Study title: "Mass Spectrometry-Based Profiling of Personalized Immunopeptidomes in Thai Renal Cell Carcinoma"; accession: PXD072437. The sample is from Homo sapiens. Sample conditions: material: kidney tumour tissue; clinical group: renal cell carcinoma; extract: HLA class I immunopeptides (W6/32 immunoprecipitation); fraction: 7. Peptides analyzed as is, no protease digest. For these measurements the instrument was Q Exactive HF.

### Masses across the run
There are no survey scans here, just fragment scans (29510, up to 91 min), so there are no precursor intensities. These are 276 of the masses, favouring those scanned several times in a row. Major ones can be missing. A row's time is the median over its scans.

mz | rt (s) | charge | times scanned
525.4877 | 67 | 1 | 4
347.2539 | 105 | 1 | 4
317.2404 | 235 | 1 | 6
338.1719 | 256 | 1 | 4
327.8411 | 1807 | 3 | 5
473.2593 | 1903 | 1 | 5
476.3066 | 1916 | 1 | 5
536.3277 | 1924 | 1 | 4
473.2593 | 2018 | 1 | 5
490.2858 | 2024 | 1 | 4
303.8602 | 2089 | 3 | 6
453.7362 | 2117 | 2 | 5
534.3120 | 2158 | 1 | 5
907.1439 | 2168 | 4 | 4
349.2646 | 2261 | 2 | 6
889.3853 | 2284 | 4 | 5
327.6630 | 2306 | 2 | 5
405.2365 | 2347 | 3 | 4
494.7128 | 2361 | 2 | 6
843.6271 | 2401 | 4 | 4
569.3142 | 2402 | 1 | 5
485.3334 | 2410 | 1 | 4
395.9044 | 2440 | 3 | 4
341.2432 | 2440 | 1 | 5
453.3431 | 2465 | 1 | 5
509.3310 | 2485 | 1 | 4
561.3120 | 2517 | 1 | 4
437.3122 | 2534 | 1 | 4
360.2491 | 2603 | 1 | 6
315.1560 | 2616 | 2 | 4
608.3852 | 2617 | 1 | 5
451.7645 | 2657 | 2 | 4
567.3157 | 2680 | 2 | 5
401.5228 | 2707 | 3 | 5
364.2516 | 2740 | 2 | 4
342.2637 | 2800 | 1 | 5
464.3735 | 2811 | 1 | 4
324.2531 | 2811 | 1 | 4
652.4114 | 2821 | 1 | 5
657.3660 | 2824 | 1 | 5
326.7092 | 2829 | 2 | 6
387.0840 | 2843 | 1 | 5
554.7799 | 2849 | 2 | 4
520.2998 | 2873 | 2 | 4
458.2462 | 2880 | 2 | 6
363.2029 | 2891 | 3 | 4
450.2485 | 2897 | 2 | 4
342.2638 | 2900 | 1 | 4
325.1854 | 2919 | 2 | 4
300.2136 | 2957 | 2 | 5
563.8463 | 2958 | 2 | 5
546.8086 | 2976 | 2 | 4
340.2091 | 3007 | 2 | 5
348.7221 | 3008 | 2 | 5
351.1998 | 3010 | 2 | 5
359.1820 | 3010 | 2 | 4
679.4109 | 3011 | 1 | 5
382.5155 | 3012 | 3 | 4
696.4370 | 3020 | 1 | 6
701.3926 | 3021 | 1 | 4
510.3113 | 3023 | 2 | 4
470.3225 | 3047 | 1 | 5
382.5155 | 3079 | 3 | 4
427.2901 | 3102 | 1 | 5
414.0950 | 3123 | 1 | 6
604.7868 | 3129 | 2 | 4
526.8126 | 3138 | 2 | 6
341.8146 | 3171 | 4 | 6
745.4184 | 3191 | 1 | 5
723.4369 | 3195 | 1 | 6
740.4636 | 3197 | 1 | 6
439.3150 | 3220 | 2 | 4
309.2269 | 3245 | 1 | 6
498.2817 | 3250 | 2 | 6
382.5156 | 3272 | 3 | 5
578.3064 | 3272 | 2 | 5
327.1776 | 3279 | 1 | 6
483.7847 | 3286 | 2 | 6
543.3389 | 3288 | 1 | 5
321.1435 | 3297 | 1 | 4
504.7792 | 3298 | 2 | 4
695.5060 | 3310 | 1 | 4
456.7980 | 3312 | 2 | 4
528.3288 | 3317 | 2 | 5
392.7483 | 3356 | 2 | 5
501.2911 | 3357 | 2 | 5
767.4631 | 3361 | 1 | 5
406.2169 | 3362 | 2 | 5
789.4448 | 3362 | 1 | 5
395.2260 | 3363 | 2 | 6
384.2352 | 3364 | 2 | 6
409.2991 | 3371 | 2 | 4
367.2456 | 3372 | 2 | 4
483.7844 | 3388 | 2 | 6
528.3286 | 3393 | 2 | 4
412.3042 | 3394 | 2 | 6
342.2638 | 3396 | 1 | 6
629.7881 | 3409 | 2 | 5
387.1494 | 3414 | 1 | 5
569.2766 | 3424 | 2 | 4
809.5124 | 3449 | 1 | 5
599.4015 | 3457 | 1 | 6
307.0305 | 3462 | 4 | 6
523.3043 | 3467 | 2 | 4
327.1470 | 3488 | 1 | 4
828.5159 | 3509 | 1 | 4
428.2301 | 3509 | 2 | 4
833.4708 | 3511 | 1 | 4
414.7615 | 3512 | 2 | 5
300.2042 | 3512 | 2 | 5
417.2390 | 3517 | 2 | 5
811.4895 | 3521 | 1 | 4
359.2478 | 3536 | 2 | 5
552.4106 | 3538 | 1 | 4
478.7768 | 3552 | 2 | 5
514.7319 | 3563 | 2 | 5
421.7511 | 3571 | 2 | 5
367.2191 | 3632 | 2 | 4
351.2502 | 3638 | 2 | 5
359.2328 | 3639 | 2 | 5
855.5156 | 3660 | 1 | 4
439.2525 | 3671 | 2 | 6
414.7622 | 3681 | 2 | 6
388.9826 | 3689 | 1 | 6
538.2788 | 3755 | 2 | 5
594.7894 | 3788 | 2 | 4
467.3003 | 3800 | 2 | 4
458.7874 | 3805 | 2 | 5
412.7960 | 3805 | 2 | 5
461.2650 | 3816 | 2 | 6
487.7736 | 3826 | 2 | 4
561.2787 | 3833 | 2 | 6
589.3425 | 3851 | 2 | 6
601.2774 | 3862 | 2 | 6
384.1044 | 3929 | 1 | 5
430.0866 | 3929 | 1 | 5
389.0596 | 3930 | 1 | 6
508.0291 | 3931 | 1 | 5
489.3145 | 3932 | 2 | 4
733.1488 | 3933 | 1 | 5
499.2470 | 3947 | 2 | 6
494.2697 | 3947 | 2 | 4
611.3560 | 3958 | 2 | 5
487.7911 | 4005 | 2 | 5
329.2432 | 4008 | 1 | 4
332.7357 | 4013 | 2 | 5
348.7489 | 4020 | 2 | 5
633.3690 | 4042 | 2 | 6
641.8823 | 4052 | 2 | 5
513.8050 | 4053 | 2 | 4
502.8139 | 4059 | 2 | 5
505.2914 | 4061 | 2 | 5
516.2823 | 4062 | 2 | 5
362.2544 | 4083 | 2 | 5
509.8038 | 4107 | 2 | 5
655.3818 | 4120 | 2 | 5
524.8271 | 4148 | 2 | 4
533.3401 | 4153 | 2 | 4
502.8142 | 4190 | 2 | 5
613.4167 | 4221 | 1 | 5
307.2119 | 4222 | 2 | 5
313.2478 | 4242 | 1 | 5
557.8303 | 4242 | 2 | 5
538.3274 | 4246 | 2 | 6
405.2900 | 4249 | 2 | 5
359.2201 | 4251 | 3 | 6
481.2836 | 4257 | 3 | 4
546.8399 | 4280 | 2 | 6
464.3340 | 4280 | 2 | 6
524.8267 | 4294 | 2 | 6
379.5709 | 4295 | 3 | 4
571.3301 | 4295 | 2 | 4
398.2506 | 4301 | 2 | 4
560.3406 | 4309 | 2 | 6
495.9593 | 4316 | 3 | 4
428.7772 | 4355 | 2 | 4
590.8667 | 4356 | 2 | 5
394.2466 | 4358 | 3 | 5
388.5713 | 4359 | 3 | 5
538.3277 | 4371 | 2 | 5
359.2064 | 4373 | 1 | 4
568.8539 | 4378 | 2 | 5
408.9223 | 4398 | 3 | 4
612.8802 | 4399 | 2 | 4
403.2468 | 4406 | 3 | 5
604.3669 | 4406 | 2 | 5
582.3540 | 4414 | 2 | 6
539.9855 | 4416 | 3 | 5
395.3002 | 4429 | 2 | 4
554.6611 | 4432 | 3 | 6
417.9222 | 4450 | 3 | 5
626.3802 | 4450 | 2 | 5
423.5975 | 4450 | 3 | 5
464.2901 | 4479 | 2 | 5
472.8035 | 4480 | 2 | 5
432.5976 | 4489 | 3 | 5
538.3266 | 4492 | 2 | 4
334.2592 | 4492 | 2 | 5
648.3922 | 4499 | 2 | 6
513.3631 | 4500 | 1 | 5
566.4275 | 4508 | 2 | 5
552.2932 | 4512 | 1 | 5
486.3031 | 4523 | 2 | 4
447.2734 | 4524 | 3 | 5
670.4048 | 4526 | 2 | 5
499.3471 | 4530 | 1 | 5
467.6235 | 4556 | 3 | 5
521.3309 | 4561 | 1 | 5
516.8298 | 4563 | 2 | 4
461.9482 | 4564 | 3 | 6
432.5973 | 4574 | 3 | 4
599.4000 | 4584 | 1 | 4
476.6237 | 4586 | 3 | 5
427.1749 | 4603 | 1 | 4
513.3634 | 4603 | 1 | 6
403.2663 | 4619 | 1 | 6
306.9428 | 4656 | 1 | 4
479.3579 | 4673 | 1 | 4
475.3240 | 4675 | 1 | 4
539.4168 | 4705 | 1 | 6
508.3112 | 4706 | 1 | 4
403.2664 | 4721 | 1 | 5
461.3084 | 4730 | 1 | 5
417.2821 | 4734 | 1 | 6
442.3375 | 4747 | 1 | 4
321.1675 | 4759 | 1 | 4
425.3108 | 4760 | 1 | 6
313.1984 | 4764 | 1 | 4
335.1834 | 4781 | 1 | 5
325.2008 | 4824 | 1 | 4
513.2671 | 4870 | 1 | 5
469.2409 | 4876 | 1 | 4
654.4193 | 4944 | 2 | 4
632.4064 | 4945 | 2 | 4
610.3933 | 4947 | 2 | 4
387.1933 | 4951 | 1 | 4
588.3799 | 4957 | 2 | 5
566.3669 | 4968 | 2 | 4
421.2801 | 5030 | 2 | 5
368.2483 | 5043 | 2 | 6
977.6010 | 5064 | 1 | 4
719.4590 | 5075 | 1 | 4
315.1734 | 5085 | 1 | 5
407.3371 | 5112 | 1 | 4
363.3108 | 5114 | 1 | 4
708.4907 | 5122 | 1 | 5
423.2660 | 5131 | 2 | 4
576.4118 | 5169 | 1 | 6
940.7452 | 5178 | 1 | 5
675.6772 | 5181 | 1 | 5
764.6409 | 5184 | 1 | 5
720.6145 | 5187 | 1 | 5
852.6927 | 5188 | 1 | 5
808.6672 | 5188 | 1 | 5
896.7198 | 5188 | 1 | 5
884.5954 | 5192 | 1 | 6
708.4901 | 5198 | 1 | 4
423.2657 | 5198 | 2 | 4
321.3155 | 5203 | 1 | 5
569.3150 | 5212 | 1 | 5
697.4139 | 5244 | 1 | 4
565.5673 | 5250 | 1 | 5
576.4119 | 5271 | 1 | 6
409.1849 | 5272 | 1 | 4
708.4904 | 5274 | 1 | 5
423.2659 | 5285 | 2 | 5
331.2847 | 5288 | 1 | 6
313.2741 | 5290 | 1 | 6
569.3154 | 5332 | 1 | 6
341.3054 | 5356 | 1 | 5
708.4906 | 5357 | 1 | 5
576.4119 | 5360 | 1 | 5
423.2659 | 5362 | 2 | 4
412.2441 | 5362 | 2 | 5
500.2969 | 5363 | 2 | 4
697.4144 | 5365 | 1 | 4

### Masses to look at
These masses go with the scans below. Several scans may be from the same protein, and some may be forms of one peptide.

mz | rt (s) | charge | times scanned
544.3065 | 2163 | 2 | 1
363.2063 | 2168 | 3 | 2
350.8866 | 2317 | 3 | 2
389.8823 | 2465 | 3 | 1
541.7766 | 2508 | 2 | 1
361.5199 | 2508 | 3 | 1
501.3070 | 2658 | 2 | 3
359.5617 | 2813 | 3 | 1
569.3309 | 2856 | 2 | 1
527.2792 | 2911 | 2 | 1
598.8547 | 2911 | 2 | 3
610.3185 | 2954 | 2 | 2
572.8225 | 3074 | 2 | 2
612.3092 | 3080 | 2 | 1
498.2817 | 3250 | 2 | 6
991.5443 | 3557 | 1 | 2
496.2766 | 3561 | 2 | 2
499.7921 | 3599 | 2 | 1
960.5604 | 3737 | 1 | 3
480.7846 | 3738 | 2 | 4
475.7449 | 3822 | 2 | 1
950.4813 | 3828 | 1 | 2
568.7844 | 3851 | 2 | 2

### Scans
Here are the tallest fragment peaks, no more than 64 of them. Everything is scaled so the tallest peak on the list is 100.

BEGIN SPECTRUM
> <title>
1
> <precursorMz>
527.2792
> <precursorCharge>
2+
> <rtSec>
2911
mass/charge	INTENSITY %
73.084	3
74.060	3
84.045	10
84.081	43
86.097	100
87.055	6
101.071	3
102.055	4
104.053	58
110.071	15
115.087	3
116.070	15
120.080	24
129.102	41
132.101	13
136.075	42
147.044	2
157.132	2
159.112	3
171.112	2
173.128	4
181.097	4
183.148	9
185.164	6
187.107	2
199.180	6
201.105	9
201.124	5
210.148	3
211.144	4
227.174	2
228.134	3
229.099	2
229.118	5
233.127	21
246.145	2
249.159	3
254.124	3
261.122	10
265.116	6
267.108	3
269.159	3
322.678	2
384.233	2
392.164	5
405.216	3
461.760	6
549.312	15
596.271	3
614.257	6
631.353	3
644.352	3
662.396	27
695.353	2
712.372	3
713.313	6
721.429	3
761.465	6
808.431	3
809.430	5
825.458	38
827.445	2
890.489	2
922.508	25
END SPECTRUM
Fragment assignments: y1 132.101, y4 549.312, y5 662.396, y6 825.458, y7 922.508, y7++ 461.760, b2 229.099, b3 392.164, y6-NH3 808.431, a2 201.105, internal-LN 228.134, internal-PY-CO 233.127, internal-PY 261.122, internal-LNR 384.233, internal-PYLNR 644.352, imm(L/I) 86.097, imm(N) 87.055, imm(M) 104.053, imm(F) 120.080, imm(Y) 136.075
Candidate sequences:
1. MPYLNRFI | 98%

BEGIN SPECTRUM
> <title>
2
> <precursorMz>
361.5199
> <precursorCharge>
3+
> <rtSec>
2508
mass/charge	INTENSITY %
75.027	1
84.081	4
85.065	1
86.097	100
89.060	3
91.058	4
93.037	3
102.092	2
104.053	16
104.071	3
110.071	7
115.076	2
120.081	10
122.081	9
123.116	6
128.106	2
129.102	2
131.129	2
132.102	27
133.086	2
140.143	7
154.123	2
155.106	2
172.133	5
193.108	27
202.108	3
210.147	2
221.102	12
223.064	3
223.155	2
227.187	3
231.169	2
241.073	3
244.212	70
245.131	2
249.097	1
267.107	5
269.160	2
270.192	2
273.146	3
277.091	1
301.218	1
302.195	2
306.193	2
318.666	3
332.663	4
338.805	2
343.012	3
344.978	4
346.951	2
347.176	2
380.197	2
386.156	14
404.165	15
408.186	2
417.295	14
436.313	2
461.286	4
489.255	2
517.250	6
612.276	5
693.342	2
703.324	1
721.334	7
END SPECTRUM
Fragment assignments: y1 132.102, y2 231.169, b2 267.107, b3 404.165, b4 517.250, b5++ 332.663, b6 721.334, b2-H2O 249.097, b3-H2O 386.156, b6-H2O 703.324, a4 489.255, a6 693.342, imm(L/I) 86.097, imm(M) 104.053, imm(H) 110.071, imm(F) 120.081
Candidate sequences:
1. HEHIFGMVL | 99%

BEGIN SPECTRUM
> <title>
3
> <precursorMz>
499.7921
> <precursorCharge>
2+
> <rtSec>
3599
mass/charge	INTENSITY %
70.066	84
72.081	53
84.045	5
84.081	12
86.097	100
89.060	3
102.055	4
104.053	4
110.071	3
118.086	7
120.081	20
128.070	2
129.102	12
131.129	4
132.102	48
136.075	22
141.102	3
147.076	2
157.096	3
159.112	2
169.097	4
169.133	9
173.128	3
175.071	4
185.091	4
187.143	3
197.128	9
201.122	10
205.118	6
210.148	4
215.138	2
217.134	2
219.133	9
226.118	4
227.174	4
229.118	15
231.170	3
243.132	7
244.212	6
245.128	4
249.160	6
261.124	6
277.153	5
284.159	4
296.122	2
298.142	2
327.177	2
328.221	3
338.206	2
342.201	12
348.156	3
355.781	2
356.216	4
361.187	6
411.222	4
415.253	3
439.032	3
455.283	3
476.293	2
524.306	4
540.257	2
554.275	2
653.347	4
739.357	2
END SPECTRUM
Fragment assignments: y1 132.102, y2 231.170, y3 328.221, y4 415.253, b2 229.118, b3 342.201, b4 455.283, b6-H2O 653.347, a2 201.122, internal-SP-CO 157.096, internal-PV-CO 169.133, internal-SP 185.091, internal-PV 197.128, internal-EL-CO 215.138, internal-LL 227.174, internal-EL 243.132, internal-SPV 284.159, internal-ELL-H2O 338.206, internal-ELL 356.216, imm(P) 70.066, imm(V) 72.081, imm(E-H2O) 84.045, imm(L/I) 86.097, imm(E) 102.055
Candidate sequences:
1. VELLESPVL | 99%

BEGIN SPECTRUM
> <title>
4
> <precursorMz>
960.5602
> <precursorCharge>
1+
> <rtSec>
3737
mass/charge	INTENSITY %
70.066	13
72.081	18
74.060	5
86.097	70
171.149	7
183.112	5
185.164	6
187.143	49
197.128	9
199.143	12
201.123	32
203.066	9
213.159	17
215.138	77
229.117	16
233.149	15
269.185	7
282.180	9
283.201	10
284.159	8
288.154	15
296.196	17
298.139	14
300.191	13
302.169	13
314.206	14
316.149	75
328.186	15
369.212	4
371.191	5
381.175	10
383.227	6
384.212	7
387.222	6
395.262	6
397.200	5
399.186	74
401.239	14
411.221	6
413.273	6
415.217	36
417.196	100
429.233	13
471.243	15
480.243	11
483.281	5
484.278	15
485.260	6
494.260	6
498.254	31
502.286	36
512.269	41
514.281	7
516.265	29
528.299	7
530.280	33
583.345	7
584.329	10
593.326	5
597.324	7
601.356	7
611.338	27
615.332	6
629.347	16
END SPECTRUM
Fragment assignments: y2 233.149, b2 215.138, b3 302.169, b4 417.196, b5 530.280, b6 629.347, y3-H2O 314.206, y4-H2O 413.273, b4-H2O 399.186, b5-H2O 512.269, b6-H2O 611.338, a1 74.060, a2 187.143, a5 502.286, a6 601.356, internal-VV-CO 171.149, internal-LS-H2O 183.112, internal-IV-CO 185.164, internal-VV 199.143, internal-LS 201.123, internal-SD 203.066, internal-IV 213.159, internal-DI 229.117, internal-VVT-H2O 282.180, internal-LSD-H2O 298.139, internal-VVT 300.191, internal-LSD 316.149, internal-DIV 328.186, internal-SDIV 415.217, internal-LSDI 429.233, imm(V) 72.081, imm(L/I) 86.097
Candidate sequences:
1. TLSDIVVTL | 99%

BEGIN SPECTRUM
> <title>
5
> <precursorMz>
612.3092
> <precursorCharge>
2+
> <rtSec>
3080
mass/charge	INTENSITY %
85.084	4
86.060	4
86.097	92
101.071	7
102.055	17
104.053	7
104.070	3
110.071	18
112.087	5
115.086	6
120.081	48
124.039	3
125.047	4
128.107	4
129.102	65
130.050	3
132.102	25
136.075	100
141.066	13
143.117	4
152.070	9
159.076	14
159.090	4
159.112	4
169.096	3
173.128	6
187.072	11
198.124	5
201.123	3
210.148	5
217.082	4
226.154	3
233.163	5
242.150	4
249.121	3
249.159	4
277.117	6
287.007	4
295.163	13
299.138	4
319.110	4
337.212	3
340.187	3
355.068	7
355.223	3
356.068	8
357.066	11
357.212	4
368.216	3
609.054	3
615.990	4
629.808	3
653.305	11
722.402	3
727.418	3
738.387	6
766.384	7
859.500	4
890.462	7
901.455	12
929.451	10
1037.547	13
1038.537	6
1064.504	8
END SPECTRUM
Fragment assignments: y1 132.102, y2 295.163, y5 727.418, y7 1037.547, b2 187.072, b5 653.305, b6 766.384, b7 929.451, a2 159.076, a7 901.455, internal-EF-CO 249.121, internal-EF 277.117, imm(L/I) 86.097, imm(E) 102.055, imm(R-NH3) 112.087, imm(F) 120.081, imm(Y) 136.075
Candidate sequences:
1. GEFYRIYYL | 99%

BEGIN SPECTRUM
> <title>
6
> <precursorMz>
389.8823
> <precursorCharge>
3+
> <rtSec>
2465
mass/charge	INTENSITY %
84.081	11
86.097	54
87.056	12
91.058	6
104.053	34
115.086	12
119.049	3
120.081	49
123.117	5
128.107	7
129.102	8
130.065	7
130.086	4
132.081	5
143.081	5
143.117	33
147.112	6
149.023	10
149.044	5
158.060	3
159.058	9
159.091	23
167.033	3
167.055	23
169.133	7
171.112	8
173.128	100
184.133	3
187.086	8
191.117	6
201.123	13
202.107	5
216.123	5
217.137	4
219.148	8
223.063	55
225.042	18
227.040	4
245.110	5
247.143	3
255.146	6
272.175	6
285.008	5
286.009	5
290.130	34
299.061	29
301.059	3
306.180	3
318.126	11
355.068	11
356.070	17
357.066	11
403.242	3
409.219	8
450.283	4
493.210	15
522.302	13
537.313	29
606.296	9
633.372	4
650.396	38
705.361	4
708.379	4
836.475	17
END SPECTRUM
Fragment assignments: y1 147.112, y3 450.283, y4 537.313, y5 650.396, y6 836.475, b2 201.123, y1-H2O 129.102, y1-NH3 130.086, y5-NH3 633.372, a2 173.128, internal-MW-CO 290.130, internal-MW 318.126, imm(K-NH3) 84.081, imm(L/I) 86.097, imm(M) 104.053, imm(F) 120.081, imm(W) 159.091
Candidate sequences:
1. SLMWLSFRK | 99%

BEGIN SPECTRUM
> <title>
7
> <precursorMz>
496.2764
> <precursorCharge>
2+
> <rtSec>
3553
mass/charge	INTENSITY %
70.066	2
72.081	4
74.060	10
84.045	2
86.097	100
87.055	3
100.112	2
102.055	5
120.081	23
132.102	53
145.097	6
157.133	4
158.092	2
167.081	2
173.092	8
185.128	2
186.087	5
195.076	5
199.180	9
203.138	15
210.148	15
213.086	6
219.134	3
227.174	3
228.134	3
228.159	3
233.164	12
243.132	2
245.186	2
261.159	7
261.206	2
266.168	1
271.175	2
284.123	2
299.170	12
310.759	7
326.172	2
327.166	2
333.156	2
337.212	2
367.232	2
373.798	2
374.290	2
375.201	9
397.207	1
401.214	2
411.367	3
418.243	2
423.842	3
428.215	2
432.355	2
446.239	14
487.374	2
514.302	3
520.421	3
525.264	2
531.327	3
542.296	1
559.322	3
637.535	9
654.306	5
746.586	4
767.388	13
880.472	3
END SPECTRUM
Fragment assignments: y1 132.102, y2 203.138, b2 261.159, b3 375.201, b4 446.239, b5 559.322, y2-H2O 185.128, b5-NH3 542.296, a2 233.164, a4 418.243, a5 531.327, internal-TA-CO 145.097, internal-NA-CO 158.092, internal-TA 173.092, internal-NA 186.087, internal-LN 228.134, internal-IE 243.132, internal-LNA 299.170, internal-NAIE 428.215, imm(T) 74.060, imm(E-H2O) 84.045, imm(L/I) 86.097, imm(N) 87.055, imm(E) 102.055, imm(F) 120.081
Candidate sequences:
1. FLNAIETAL | 99%

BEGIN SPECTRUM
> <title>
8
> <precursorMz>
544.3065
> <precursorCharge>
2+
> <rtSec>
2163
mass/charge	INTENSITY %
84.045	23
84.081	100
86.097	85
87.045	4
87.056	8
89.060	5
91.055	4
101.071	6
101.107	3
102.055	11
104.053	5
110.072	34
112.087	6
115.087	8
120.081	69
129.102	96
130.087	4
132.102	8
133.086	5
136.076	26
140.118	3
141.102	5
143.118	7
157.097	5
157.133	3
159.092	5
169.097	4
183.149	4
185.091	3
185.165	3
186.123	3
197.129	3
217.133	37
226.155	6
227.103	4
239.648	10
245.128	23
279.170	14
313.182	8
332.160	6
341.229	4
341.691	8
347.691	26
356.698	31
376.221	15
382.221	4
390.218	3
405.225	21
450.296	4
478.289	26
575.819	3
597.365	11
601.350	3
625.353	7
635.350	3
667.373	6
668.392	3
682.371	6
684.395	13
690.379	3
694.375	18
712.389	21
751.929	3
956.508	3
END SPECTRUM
Fragment assignments: y1 132.102, y2 279.170, y3 376.221, b3 341.229, b4 478.289, b4++ 239.648, b5 625.353, b5++ 313.182, b6 712.389, b6++ 356.698, b7++ 405.225, b8 956.508, b6-H2O 694.375, b6-H2O++ 347.691, a4 450.296, a5 597.365, a6 684.395, internal-SP-CO 157.097, internal-SP 185.091, internal-PF-CO 217.133, internal-PF 245.128, internal-FSP 332.160, imm(L/I) 86.097, imm(H) 110.072, imm(R-NH3) 112.087, imm(F) 120.081
Candidate sequences:
1. RLAHFSPFL | 99%

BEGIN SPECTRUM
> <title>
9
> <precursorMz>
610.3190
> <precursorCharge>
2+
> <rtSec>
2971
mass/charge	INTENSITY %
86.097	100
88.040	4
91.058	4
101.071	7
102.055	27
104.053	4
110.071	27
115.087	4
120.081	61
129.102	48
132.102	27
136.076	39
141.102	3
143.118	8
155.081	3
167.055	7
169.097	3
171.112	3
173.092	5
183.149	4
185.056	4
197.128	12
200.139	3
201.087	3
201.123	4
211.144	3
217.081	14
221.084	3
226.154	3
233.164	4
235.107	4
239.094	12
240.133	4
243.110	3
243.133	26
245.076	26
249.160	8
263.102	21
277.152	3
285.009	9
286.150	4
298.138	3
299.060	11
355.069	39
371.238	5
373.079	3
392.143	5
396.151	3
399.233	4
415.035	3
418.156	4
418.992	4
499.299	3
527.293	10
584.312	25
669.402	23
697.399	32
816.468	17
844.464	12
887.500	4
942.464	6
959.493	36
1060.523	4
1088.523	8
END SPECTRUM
Fragment assignments: y1 132.102, b2 286.150, b3 399.233, b4 527.293, b5 584.312, b6 697.399, b7 844.464, b8 959.493, b9 1088.523, y2-H2O 243.133, b8-NH3 942.464, a3 371.238, a4 499.299, a6 669.402, a7 816.468, internal-GL-CO 143.118, internal-GL 171.112, internal-DE-CO 217.081, internal-FD-CO 235.107, internal-DE 245.076, internal-FD 263.102, internal-FDE 392.143, imm(L/I) 86.097, imm(D) 88.040, imm(Q) 101.071, imm(E) 102.055, imm(F) 120.081
Candidate sequences:
1. REIQGLFDEL | 99%

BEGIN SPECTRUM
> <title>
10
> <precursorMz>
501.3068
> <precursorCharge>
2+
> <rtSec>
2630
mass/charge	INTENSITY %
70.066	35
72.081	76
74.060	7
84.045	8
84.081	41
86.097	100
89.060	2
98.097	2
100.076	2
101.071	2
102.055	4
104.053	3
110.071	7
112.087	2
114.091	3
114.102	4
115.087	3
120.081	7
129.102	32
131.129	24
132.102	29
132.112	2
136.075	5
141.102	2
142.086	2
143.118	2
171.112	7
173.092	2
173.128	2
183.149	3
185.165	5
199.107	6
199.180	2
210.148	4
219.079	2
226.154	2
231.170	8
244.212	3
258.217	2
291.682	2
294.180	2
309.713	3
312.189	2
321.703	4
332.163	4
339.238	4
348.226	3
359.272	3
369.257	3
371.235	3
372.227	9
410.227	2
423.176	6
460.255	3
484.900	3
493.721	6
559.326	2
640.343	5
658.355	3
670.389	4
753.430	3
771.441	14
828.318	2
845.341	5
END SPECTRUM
Fragment assignments: y1 132.102, y2 231.170, b2 199.107, b3 312.189, b6 658.355, b7 771.441, y1-H2O 114.091, b3-H2O 294.180, b6-H2O 640.343, b7-H2O 753.430, a1 74.060, a2 171.112, internal-SM 219.079, internal-SML 332.163, internal-PLK 339.238, internal-LKSM 460.255, internal-PLKSML 670.389, imm(P) 70.066, imm(V) 72.081, imm(K-NH3) 84.081, imm(L/I) 86.097, imm(M) 104.053
Candidate sequences:
1. TPLKSMLVI | 99%

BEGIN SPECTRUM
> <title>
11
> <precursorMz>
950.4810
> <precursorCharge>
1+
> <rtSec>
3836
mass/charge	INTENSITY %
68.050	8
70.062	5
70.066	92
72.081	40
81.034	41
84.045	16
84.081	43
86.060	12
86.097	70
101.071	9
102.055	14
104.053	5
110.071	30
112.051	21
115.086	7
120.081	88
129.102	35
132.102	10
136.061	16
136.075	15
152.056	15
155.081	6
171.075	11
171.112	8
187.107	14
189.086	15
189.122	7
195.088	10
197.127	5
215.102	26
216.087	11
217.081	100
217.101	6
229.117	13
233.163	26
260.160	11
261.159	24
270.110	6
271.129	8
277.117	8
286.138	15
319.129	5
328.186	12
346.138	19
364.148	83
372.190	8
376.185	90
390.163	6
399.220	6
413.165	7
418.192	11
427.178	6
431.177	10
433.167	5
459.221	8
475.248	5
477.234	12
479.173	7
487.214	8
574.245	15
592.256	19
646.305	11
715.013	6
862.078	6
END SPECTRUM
Fragment assignments: y1 132.102, y2 189.122, y3 260.160, b2 217.081, b3 364.148, b4 477.234, b5 592.256, y2-H2O 171.112, b4-H2O 459.221, b5-H2O 574.245, a2 189.086, internal-DVA 286.138, internal-LDV 328.186, internal-FLD 376.185, internal-LDVA 399.220, imm(V) 72.081, imm(E-H2O) 84.045, imm(L/I) 86.097, imm(E) 102.055, imm(F) 120.081
Candidate sequences:
1. SEFLDVAGL | 98%

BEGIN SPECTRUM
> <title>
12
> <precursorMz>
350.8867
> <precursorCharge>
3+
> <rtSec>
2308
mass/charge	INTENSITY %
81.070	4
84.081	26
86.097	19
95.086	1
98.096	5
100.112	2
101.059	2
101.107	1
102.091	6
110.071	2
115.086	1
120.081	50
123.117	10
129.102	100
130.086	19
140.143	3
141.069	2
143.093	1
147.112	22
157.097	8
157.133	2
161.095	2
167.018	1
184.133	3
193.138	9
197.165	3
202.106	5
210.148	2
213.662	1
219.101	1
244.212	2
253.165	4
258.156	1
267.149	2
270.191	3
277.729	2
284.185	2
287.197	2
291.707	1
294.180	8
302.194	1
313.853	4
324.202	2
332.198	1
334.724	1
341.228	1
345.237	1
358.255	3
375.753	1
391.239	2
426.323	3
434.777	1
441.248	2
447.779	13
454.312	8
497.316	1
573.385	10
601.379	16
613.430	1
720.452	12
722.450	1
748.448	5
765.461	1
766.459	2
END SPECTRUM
Fragment assignments: y1 147.112, y2 294.180, y3 441.248, y6++ 391.239, y7++ 447.779, b2 157.097, b5 497.316, y1-NH3 130.086, a2 129.102, internal-LR 270.191, internal-ALF 332.198, internal-LRA 341.228, internal-LRAL 454.312, imm(K-NH3) 84.081, imm(L/I) 86.097, imm(K) 101.107, imm(F) 120.081
Candidate sequences:
1. GVLRALFFK | 99%

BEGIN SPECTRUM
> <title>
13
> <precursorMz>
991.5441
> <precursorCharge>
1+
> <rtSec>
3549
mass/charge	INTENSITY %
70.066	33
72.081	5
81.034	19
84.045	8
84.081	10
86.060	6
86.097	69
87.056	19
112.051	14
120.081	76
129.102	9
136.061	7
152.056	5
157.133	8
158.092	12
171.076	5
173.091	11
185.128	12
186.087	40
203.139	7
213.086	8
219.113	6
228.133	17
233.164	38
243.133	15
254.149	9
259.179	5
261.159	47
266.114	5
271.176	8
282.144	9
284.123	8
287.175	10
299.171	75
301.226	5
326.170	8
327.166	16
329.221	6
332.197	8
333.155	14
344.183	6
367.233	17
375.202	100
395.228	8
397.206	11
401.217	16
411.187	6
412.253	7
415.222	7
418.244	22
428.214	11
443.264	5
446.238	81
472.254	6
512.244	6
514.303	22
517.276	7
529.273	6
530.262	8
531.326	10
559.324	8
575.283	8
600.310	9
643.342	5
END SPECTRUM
Same neutral mass as scan 7, at another charge and at about the same time. The peaks in common include scan 7's b2, b3, b4, b5 and y2.
Fragment assignments: y2 203.139, b2 261.159, b3 375.202, b4 446.238, b5 559.324, y2-H2O 185.128, y4-H2O 415.222, a2 233.164, a4 418.244, a5 531.326, internal-LNA 299.171, internal-IET-H2O 326.170, internal-IET 344.183, internal-LNAI 412.253, internal-NAIE 428.214, imm(E-H2O) 84.045, imm(L/I) 86.097, imm(N) 87.056, imm(F) 120.081
Candidate sequences:
1. FLNAIETAL | 99%

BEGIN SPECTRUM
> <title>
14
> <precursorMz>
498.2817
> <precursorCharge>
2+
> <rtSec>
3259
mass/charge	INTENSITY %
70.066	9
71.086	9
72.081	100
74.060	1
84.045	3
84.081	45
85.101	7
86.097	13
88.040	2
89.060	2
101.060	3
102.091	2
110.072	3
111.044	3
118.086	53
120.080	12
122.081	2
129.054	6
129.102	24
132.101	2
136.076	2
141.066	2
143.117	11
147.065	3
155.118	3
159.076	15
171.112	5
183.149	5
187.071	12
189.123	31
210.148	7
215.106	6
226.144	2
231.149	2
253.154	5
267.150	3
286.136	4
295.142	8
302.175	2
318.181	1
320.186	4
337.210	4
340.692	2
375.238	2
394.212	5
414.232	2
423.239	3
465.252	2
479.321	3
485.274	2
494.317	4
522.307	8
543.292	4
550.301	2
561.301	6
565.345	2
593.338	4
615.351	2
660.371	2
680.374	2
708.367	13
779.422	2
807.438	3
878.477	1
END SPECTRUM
Fragment assignments: y1 118.086, y2 189.123, b2 187.071, b3 286.136, b4 414.232, b5 561.301, b6 708.367, b7 807.438, b8 878.477, y2-H2O 171.112, b5-H2O 543.292, a1 88.040, a2 159.076, a6 680.374, internal-FF-CO 267.150, internal-FF 295.142, internal-FVA 318.181, internal-VKF 375.238, internal-FFV 394.212, internal-KFF 423.239, internal-FFVA 465.252, internal-VKFF 522.307, imm(V) 72.081, imm(K-NH3) 84.081, imm(F) 120.080
Candidate sequences:
1. DAVKFFVAV | 99%

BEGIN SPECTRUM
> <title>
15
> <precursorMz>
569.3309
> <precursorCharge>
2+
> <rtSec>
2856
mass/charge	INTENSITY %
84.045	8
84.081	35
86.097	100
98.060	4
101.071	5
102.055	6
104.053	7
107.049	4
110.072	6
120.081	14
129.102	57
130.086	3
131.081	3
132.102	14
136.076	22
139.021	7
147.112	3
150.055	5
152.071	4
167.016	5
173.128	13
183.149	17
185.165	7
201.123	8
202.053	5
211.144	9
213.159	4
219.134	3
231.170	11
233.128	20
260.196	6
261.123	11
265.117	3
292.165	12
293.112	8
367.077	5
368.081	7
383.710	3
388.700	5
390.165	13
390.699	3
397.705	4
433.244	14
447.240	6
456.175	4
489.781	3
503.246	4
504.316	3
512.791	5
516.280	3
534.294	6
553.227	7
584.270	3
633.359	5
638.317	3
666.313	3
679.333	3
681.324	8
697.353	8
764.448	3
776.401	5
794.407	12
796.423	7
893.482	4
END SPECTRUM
Fragment assignments: y1 132.102, y2 231.170, y6 764.448, y8++ 512.791, b2 211.144, b4 503.246, b5 666.313, b6 794.407, b6++ 397.705, y2-H2O 213.159, b6-H2O 776.401, b6-H2O++ 388.700, a2 183.149, a5 638.317, internal-PYE 390.165, internal-YEY 456.175, internal-YKIV 504.316, internal-EYKI 534.294, internal-PYEY 553.227, internal-YEYK 584.270, internal-PYEYK 681.324, imm(E-H2O) 84.045, imm(K-NH3) 84.081, imm(L/I) 86.097, imm(E) 102.055, imm(Y) 136.076
Candidate sequences:
1. LPYEYKIVI | 99%

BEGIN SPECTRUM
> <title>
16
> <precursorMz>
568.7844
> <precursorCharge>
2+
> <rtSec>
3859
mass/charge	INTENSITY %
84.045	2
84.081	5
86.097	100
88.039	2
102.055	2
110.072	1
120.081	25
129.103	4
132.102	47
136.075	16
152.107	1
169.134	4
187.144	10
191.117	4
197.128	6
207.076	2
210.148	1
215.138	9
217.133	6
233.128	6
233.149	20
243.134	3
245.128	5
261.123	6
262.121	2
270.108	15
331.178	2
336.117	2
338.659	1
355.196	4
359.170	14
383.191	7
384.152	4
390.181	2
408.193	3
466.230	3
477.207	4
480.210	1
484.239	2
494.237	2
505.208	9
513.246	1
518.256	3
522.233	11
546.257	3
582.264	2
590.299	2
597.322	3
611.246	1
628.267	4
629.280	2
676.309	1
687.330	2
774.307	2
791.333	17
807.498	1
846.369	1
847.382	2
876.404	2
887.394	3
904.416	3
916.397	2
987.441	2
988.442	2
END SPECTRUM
Fragment assignments: y1 132.102, y2 233.149, b2 261.123, b3 408.193, b4 522.233, b6 676.309, b7 791.333, b8 904.416, y2-H2O 215.138, y6-H2O 597.322, b3-H2O 390.181, b4-NH3 505.208, b7-NH3 774.307, b8-NH3 887.394, b9-NH3 988.442, a2 233.128, a4 494.237, internal-PF-CO 217.133, internal-PF 245.128, internal-PGD 270.108, internal-PFN 359.170, internal-PGDL 383.191, internal-NPGD 384.152, internal-PGDLT 484.239, internal-PFNPG 513.246, imm(L/I) 86.097, imm(D) 88.039, imm(F) 120.081, imm(Y) 136.075
Candidate sequences:
1. YPFNPGDLTI | 99%

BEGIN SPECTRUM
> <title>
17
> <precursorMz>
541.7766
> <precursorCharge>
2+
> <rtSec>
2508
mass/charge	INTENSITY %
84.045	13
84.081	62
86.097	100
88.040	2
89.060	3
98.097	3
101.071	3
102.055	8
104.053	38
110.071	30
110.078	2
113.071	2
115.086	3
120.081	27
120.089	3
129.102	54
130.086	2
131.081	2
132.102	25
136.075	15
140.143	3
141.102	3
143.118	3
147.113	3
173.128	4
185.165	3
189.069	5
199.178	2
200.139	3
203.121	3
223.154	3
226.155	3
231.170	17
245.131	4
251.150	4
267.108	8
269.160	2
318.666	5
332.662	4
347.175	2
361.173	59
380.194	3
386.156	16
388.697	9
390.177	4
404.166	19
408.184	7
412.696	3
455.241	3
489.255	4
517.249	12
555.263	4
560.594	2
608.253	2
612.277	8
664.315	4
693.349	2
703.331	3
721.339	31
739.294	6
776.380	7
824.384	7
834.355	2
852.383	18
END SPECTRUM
Same neutral mass as scan 2, in a different charge state and at about the same time. The peaks in common include scan 2's b2, b3, b4, b5++, b6, y1 and y2.
Fragment assignments: y1 132.102, y2 231.170, b2 267.108, b3 404.166, b4 517.249, b5 664.315, b5++ 332.662, b6 721.339, b6++ 361.173, b7 852.383, b3-H2O 386.156, b6-H2O 703.331, a4 489.255, a6 693.349, a7 824.384, internal-GM 189.069, internal-HI-CO 223.154, internal-HI 251.150, internal-EHI 380.194, internal-HIFG 455.241, imm(E-H2O) 84.045, imm(L/I) 86.097, imm(E) 102.055, imm(M) 104.053, imm(H) 110.071, imm(F) 120.081
Candidate sequences:
1. HEHIFGMVL | 99%

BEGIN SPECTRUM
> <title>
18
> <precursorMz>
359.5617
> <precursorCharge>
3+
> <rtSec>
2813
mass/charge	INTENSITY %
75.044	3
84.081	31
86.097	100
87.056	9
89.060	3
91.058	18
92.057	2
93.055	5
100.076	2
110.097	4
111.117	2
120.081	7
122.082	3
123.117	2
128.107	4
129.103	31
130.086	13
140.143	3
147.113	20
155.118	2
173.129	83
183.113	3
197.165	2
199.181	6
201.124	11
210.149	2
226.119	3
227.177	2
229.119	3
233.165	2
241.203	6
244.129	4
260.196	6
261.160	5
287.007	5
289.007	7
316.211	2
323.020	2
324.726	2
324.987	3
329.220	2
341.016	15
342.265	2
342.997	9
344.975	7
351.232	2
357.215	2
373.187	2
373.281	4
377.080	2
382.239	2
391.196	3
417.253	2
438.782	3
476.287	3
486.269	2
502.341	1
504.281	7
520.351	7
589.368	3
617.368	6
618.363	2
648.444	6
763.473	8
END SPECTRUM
Fragment assignments: y1 147.113, y2 260.196, y3 373.281, y4 520.351, y5 648.444, y5++ 324.726, y6 763.473, y6++ 382.239, y7++ 438.782, b2 201.124, y1-H2O 129.103, y1-NH3 130.086, y4-H2O 502.341, y5-NH3++ 316.211, b2-H2O 183.113, a2 173.129, internal-LL-CO 199.181, internal-LL 227.177, internal-LD 229.119, internal-FL-CO 233.165, internal-DK 244.129, internal-FL 261.160, internal-LDK 357.215, internal-DKF 391.196, internal-LDKF 504.281, imm(K-NH3) 84.081, imm(L/I) 86.097, imm(F) 120.081
Candidate sequences:
1. SLLDKFLIK | 99%

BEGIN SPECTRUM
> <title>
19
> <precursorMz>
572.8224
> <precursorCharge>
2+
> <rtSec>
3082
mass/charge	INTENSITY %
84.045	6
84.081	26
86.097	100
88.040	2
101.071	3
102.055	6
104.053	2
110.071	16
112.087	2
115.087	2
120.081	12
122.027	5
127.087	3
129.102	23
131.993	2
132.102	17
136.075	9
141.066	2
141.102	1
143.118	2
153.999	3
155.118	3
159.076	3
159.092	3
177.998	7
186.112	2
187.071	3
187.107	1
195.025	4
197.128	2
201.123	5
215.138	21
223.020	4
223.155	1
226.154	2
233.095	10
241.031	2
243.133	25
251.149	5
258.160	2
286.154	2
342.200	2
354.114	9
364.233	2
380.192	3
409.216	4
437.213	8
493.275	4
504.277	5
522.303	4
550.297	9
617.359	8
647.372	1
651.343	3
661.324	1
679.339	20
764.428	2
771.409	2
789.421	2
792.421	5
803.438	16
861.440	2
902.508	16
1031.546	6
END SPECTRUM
Fragment assignments: y1 132.102, y4 504.277, y5 617.359, y6 803.438, y7 902.508, y8 1031.546, b2 243.133, b3 342.200, a2 215.138, internal-VW-CO 258.160, internal-VW 286.154, imm(E-H2O) 84.045, imm(L/I) 86.097, imm(D) 88.040, imm(E) 102.055, imm(R-NH3) 112.087, imm(W) 159.092
Candidate sequences:
1. IEVWLRTDL | 99%

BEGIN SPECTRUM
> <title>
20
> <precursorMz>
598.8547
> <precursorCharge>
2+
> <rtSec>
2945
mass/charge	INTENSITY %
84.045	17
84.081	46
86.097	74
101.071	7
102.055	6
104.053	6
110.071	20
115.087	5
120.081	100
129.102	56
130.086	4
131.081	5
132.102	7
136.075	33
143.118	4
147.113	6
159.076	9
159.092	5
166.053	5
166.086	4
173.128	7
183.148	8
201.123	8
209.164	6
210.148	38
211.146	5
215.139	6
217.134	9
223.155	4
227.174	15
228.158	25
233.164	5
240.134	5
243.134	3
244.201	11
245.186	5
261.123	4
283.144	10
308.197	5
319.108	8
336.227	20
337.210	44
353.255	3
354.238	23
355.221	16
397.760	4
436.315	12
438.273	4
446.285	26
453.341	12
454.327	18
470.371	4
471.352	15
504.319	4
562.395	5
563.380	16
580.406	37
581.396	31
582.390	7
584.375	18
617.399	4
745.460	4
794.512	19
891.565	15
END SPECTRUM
Fragment assignments: y1 147.113, y5 584.375, y7 794.512, y7++ 397.760, y8 891.565, y8++ 446.285, b2 159.076, y1-H2O 129.102, y1-NH3 130.086, a2 131.081, internal-PPL 308.197, internal-PVLQ 438.273, internal-PPLPV 504.319, internal-PPLPVL 617.399, imm(Q-NH3) 84.045, imm(K-NH3) 84.081, imm(L/I) 86.097, imm(Q) 101.071, imm(F) 120.081
Candidate sequences:
1. SAFPPLPVLQK | 98%

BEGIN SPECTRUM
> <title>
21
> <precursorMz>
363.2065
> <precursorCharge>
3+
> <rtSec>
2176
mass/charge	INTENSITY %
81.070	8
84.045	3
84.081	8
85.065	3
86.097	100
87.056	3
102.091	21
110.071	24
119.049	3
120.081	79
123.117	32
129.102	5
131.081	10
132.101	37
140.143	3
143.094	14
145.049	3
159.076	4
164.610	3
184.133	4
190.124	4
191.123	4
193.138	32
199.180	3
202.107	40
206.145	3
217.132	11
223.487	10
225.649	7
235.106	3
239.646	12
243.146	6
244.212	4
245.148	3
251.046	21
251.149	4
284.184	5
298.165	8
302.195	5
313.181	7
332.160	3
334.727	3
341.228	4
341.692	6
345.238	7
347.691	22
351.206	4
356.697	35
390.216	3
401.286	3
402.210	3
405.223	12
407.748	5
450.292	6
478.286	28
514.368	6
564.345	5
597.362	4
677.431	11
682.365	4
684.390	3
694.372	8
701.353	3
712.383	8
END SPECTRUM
Same neutral mass as scan 8, in a different charge state and at about the same time. Shared peaks include that scan's b3, b4, b4++, b5++, b6, b6++, b7++ and y1.
Fragment assignments: y1 132.101, b3 341.228, b4 478.286, b4++ 239.646, b5++ 313.181, b6 712.383, b6++ 356.697, b7++ 405.223, b6-H2O 694.372, b6-H2O++ 347.691, a4 450.292, a6 684.390, internal-FS 235.106, internal-FSP 332.160, imm(L/I) 86.097, imm(H) 110.071, imm(F) 120.081
Candidate sequences:
1. RLAHFSPFL | 99%

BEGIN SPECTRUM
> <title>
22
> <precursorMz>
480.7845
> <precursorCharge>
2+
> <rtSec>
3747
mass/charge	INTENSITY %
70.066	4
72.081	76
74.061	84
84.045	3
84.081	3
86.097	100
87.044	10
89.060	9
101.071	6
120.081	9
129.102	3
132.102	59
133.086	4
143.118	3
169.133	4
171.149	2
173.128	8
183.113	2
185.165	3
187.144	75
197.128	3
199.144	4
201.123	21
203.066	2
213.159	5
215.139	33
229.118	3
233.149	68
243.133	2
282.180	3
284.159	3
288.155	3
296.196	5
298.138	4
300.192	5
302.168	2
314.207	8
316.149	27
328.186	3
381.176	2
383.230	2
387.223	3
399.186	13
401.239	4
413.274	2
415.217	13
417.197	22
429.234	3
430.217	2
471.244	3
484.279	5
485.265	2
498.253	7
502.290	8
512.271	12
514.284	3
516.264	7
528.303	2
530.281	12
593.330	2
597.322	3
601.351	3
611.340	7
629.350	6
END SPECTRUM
Same neutral mass as scan 4, in a different charge state and at about the same time. Recurring here: that scan's b2, b3, b4, b5, b6 and y2.
Fragment assignments: y1 132.102, y2 233.149, b2 215.139, b3 302.168, b4 417.197, b5 530.281, b6 629.350, y3-H2O 314.207, y4-H2O 413.274, b2-H2O 197.128, b3-H2O 284.159, b4-H2O 399.186, b5-H2O 512.271, b6-H2O 611.340, a1 74.061, a2 187.144, a6 601.351, internal-VV-CO 171.149, internal-LS-CO 173.128, internal-LS-H2O 183.113, internal-IV-CO 185.165, internal-VV 199.144, internal-LS 201.123, internal-SD 203.066, internal-IV 213.159, internal-DI 229.118, internal-VVT-H2O 282.180, internal-LSD-H2O 298.138, internal-VVT 300.192, internal-LSD 316.149, internal-DIV 328.186, internal-SDIV 415.217, internal-LSDI 429.234, imm(V) 72.081, imm(L/I) 86.097
Candidate sequences:
1. TLSDIVVTL | 99%

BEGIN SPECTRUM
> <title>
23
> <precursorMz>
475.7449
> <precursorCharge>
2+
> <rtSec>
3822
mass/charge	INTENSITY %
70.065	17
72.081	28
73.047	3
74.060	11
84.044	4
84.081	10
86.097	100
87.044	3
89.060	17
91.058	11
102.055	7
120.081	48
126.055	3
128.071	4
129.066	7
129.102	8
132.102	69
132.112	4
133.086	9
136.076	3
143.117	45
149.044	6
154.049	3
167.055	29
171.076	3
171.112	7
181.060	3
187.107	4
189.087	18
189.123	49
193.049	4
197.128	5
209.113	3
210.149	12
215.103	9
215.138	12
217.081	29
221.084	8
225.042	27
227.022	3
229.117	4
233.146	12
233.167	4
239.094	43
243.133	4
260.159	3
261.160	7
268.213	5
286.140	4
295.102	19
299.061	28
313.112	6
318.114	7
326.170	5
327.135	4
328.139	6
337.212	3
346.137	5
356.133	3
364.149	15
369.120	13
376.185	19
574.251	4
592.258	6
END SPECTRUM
Same neutral mass as scan 11, in a different charge state and at about the same time. The peaks in common include that scan's b2, b3, b5, y1, y2 and y3.
Fragment assignments: y1 132.102, y2 189.123, y3 260.159, b2 217.081, b3 364.149, b5 592.258, y2-H2O 171.112, b3-H2O 346.137, b5-H2O 574.251, a2 189.087, internal-AG 129.066, internal-DV-CO 187.107, internal-DV 215.103, internal-LD 229.117, internal-FL 261.160, internal-DVA 286.140, internal-FLD 376.185, imm(V) 72.081, imm(E-H2O) 84.044, imm(L/I) 86.097, imm(E) 102.055, imm(F) 120.081
Candidate sequences:
1. SEFLDVAGL | 99%

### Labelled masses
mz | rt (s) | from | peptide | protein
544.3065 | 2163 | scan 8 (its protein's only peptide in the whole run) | RLAHFSPFL | PDZK1 (or a close relative) (rests on one peptide)
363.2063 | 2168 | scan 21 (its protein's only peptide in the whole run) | RLAHFSPFL | PDZK1 (or a close relative) (rests on one peptide)
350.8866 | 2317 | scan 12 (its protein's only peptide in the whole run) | GVLRALFFK | TSC2 (rests on one peptide)
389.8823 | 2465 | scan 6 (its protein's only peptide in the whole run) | SLMWLSFRK | VKORC1 (rests on one peptide)
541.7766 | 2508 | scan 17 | HEHIFGMVL | FAH
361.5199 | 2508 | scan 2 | HEHIFGMVL | FAH
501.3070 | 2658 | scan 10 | TPLKSMLVI | SPAG9
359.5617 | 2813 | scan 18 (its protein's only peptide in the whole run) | SLLDKFLIK | YWHAH (rests on one peptide)
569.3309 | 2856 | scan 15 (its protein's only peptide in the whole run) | LPYEYKIVI | MPPED1 (or a close relative) (rests on one peptide)
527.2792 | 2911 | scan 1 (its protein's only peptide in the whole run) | MPYLNRFI | SWAP70 (rests on one peptide)
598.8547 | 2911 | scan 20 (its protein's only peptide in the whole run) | SAFPPLPVLQK | MYO15B (rests on one peptide)
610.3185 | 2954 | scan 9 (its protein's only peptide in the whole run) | REIQGLFDEL | MAP3K11 (rests on one peptide)
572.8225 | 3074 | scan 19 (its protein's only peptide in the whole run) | IEVWLRTDL | TOM1L2 (rests on one peptide)
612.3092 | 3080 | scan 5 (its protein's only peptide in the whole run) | GEFYRIYYL | PLPP3 (rests on one peptide)
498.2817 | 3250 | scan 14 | DAVKFFVAV | SPAG9
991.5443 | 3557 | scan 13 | FLNAIETAL | DNAH11
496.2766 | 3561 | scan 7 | FLNAIETAL | DNAH11
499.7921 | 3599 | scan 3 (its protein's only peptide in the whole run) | VELLESPVL | MASP1 (rests on one peptide)
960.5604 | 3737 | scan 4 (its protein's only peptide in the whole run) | TLSDIVVTL | TAF8 (rests on one peptide)
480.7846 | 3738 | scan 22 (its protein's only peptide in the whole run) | TLSDIVVTL | TAF8 (rests on one peptide)
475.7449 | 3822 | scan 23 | SEFLDVAGL | UBR4
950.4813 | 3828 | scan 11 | SEFLDVAGL | UBR4
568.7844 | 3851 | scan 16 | YPFNPGDLTI | DNAH11

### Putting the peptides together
- Scans 7, 13 and 16: 2 peptides of Dynein axonemal heavy chain 11 (DNAH11, Q96DT5). These scans cover residues 3524-3532 and 4106-4115 of its 4516 residues.
- Scans 10 and 14: 2 peptides of C-Jun-amino-terminal kinase-interacting protein 4 (SPAG9, O60271). These scans cover residues 1224-1232 and 1264-1272 of its 1321 residues.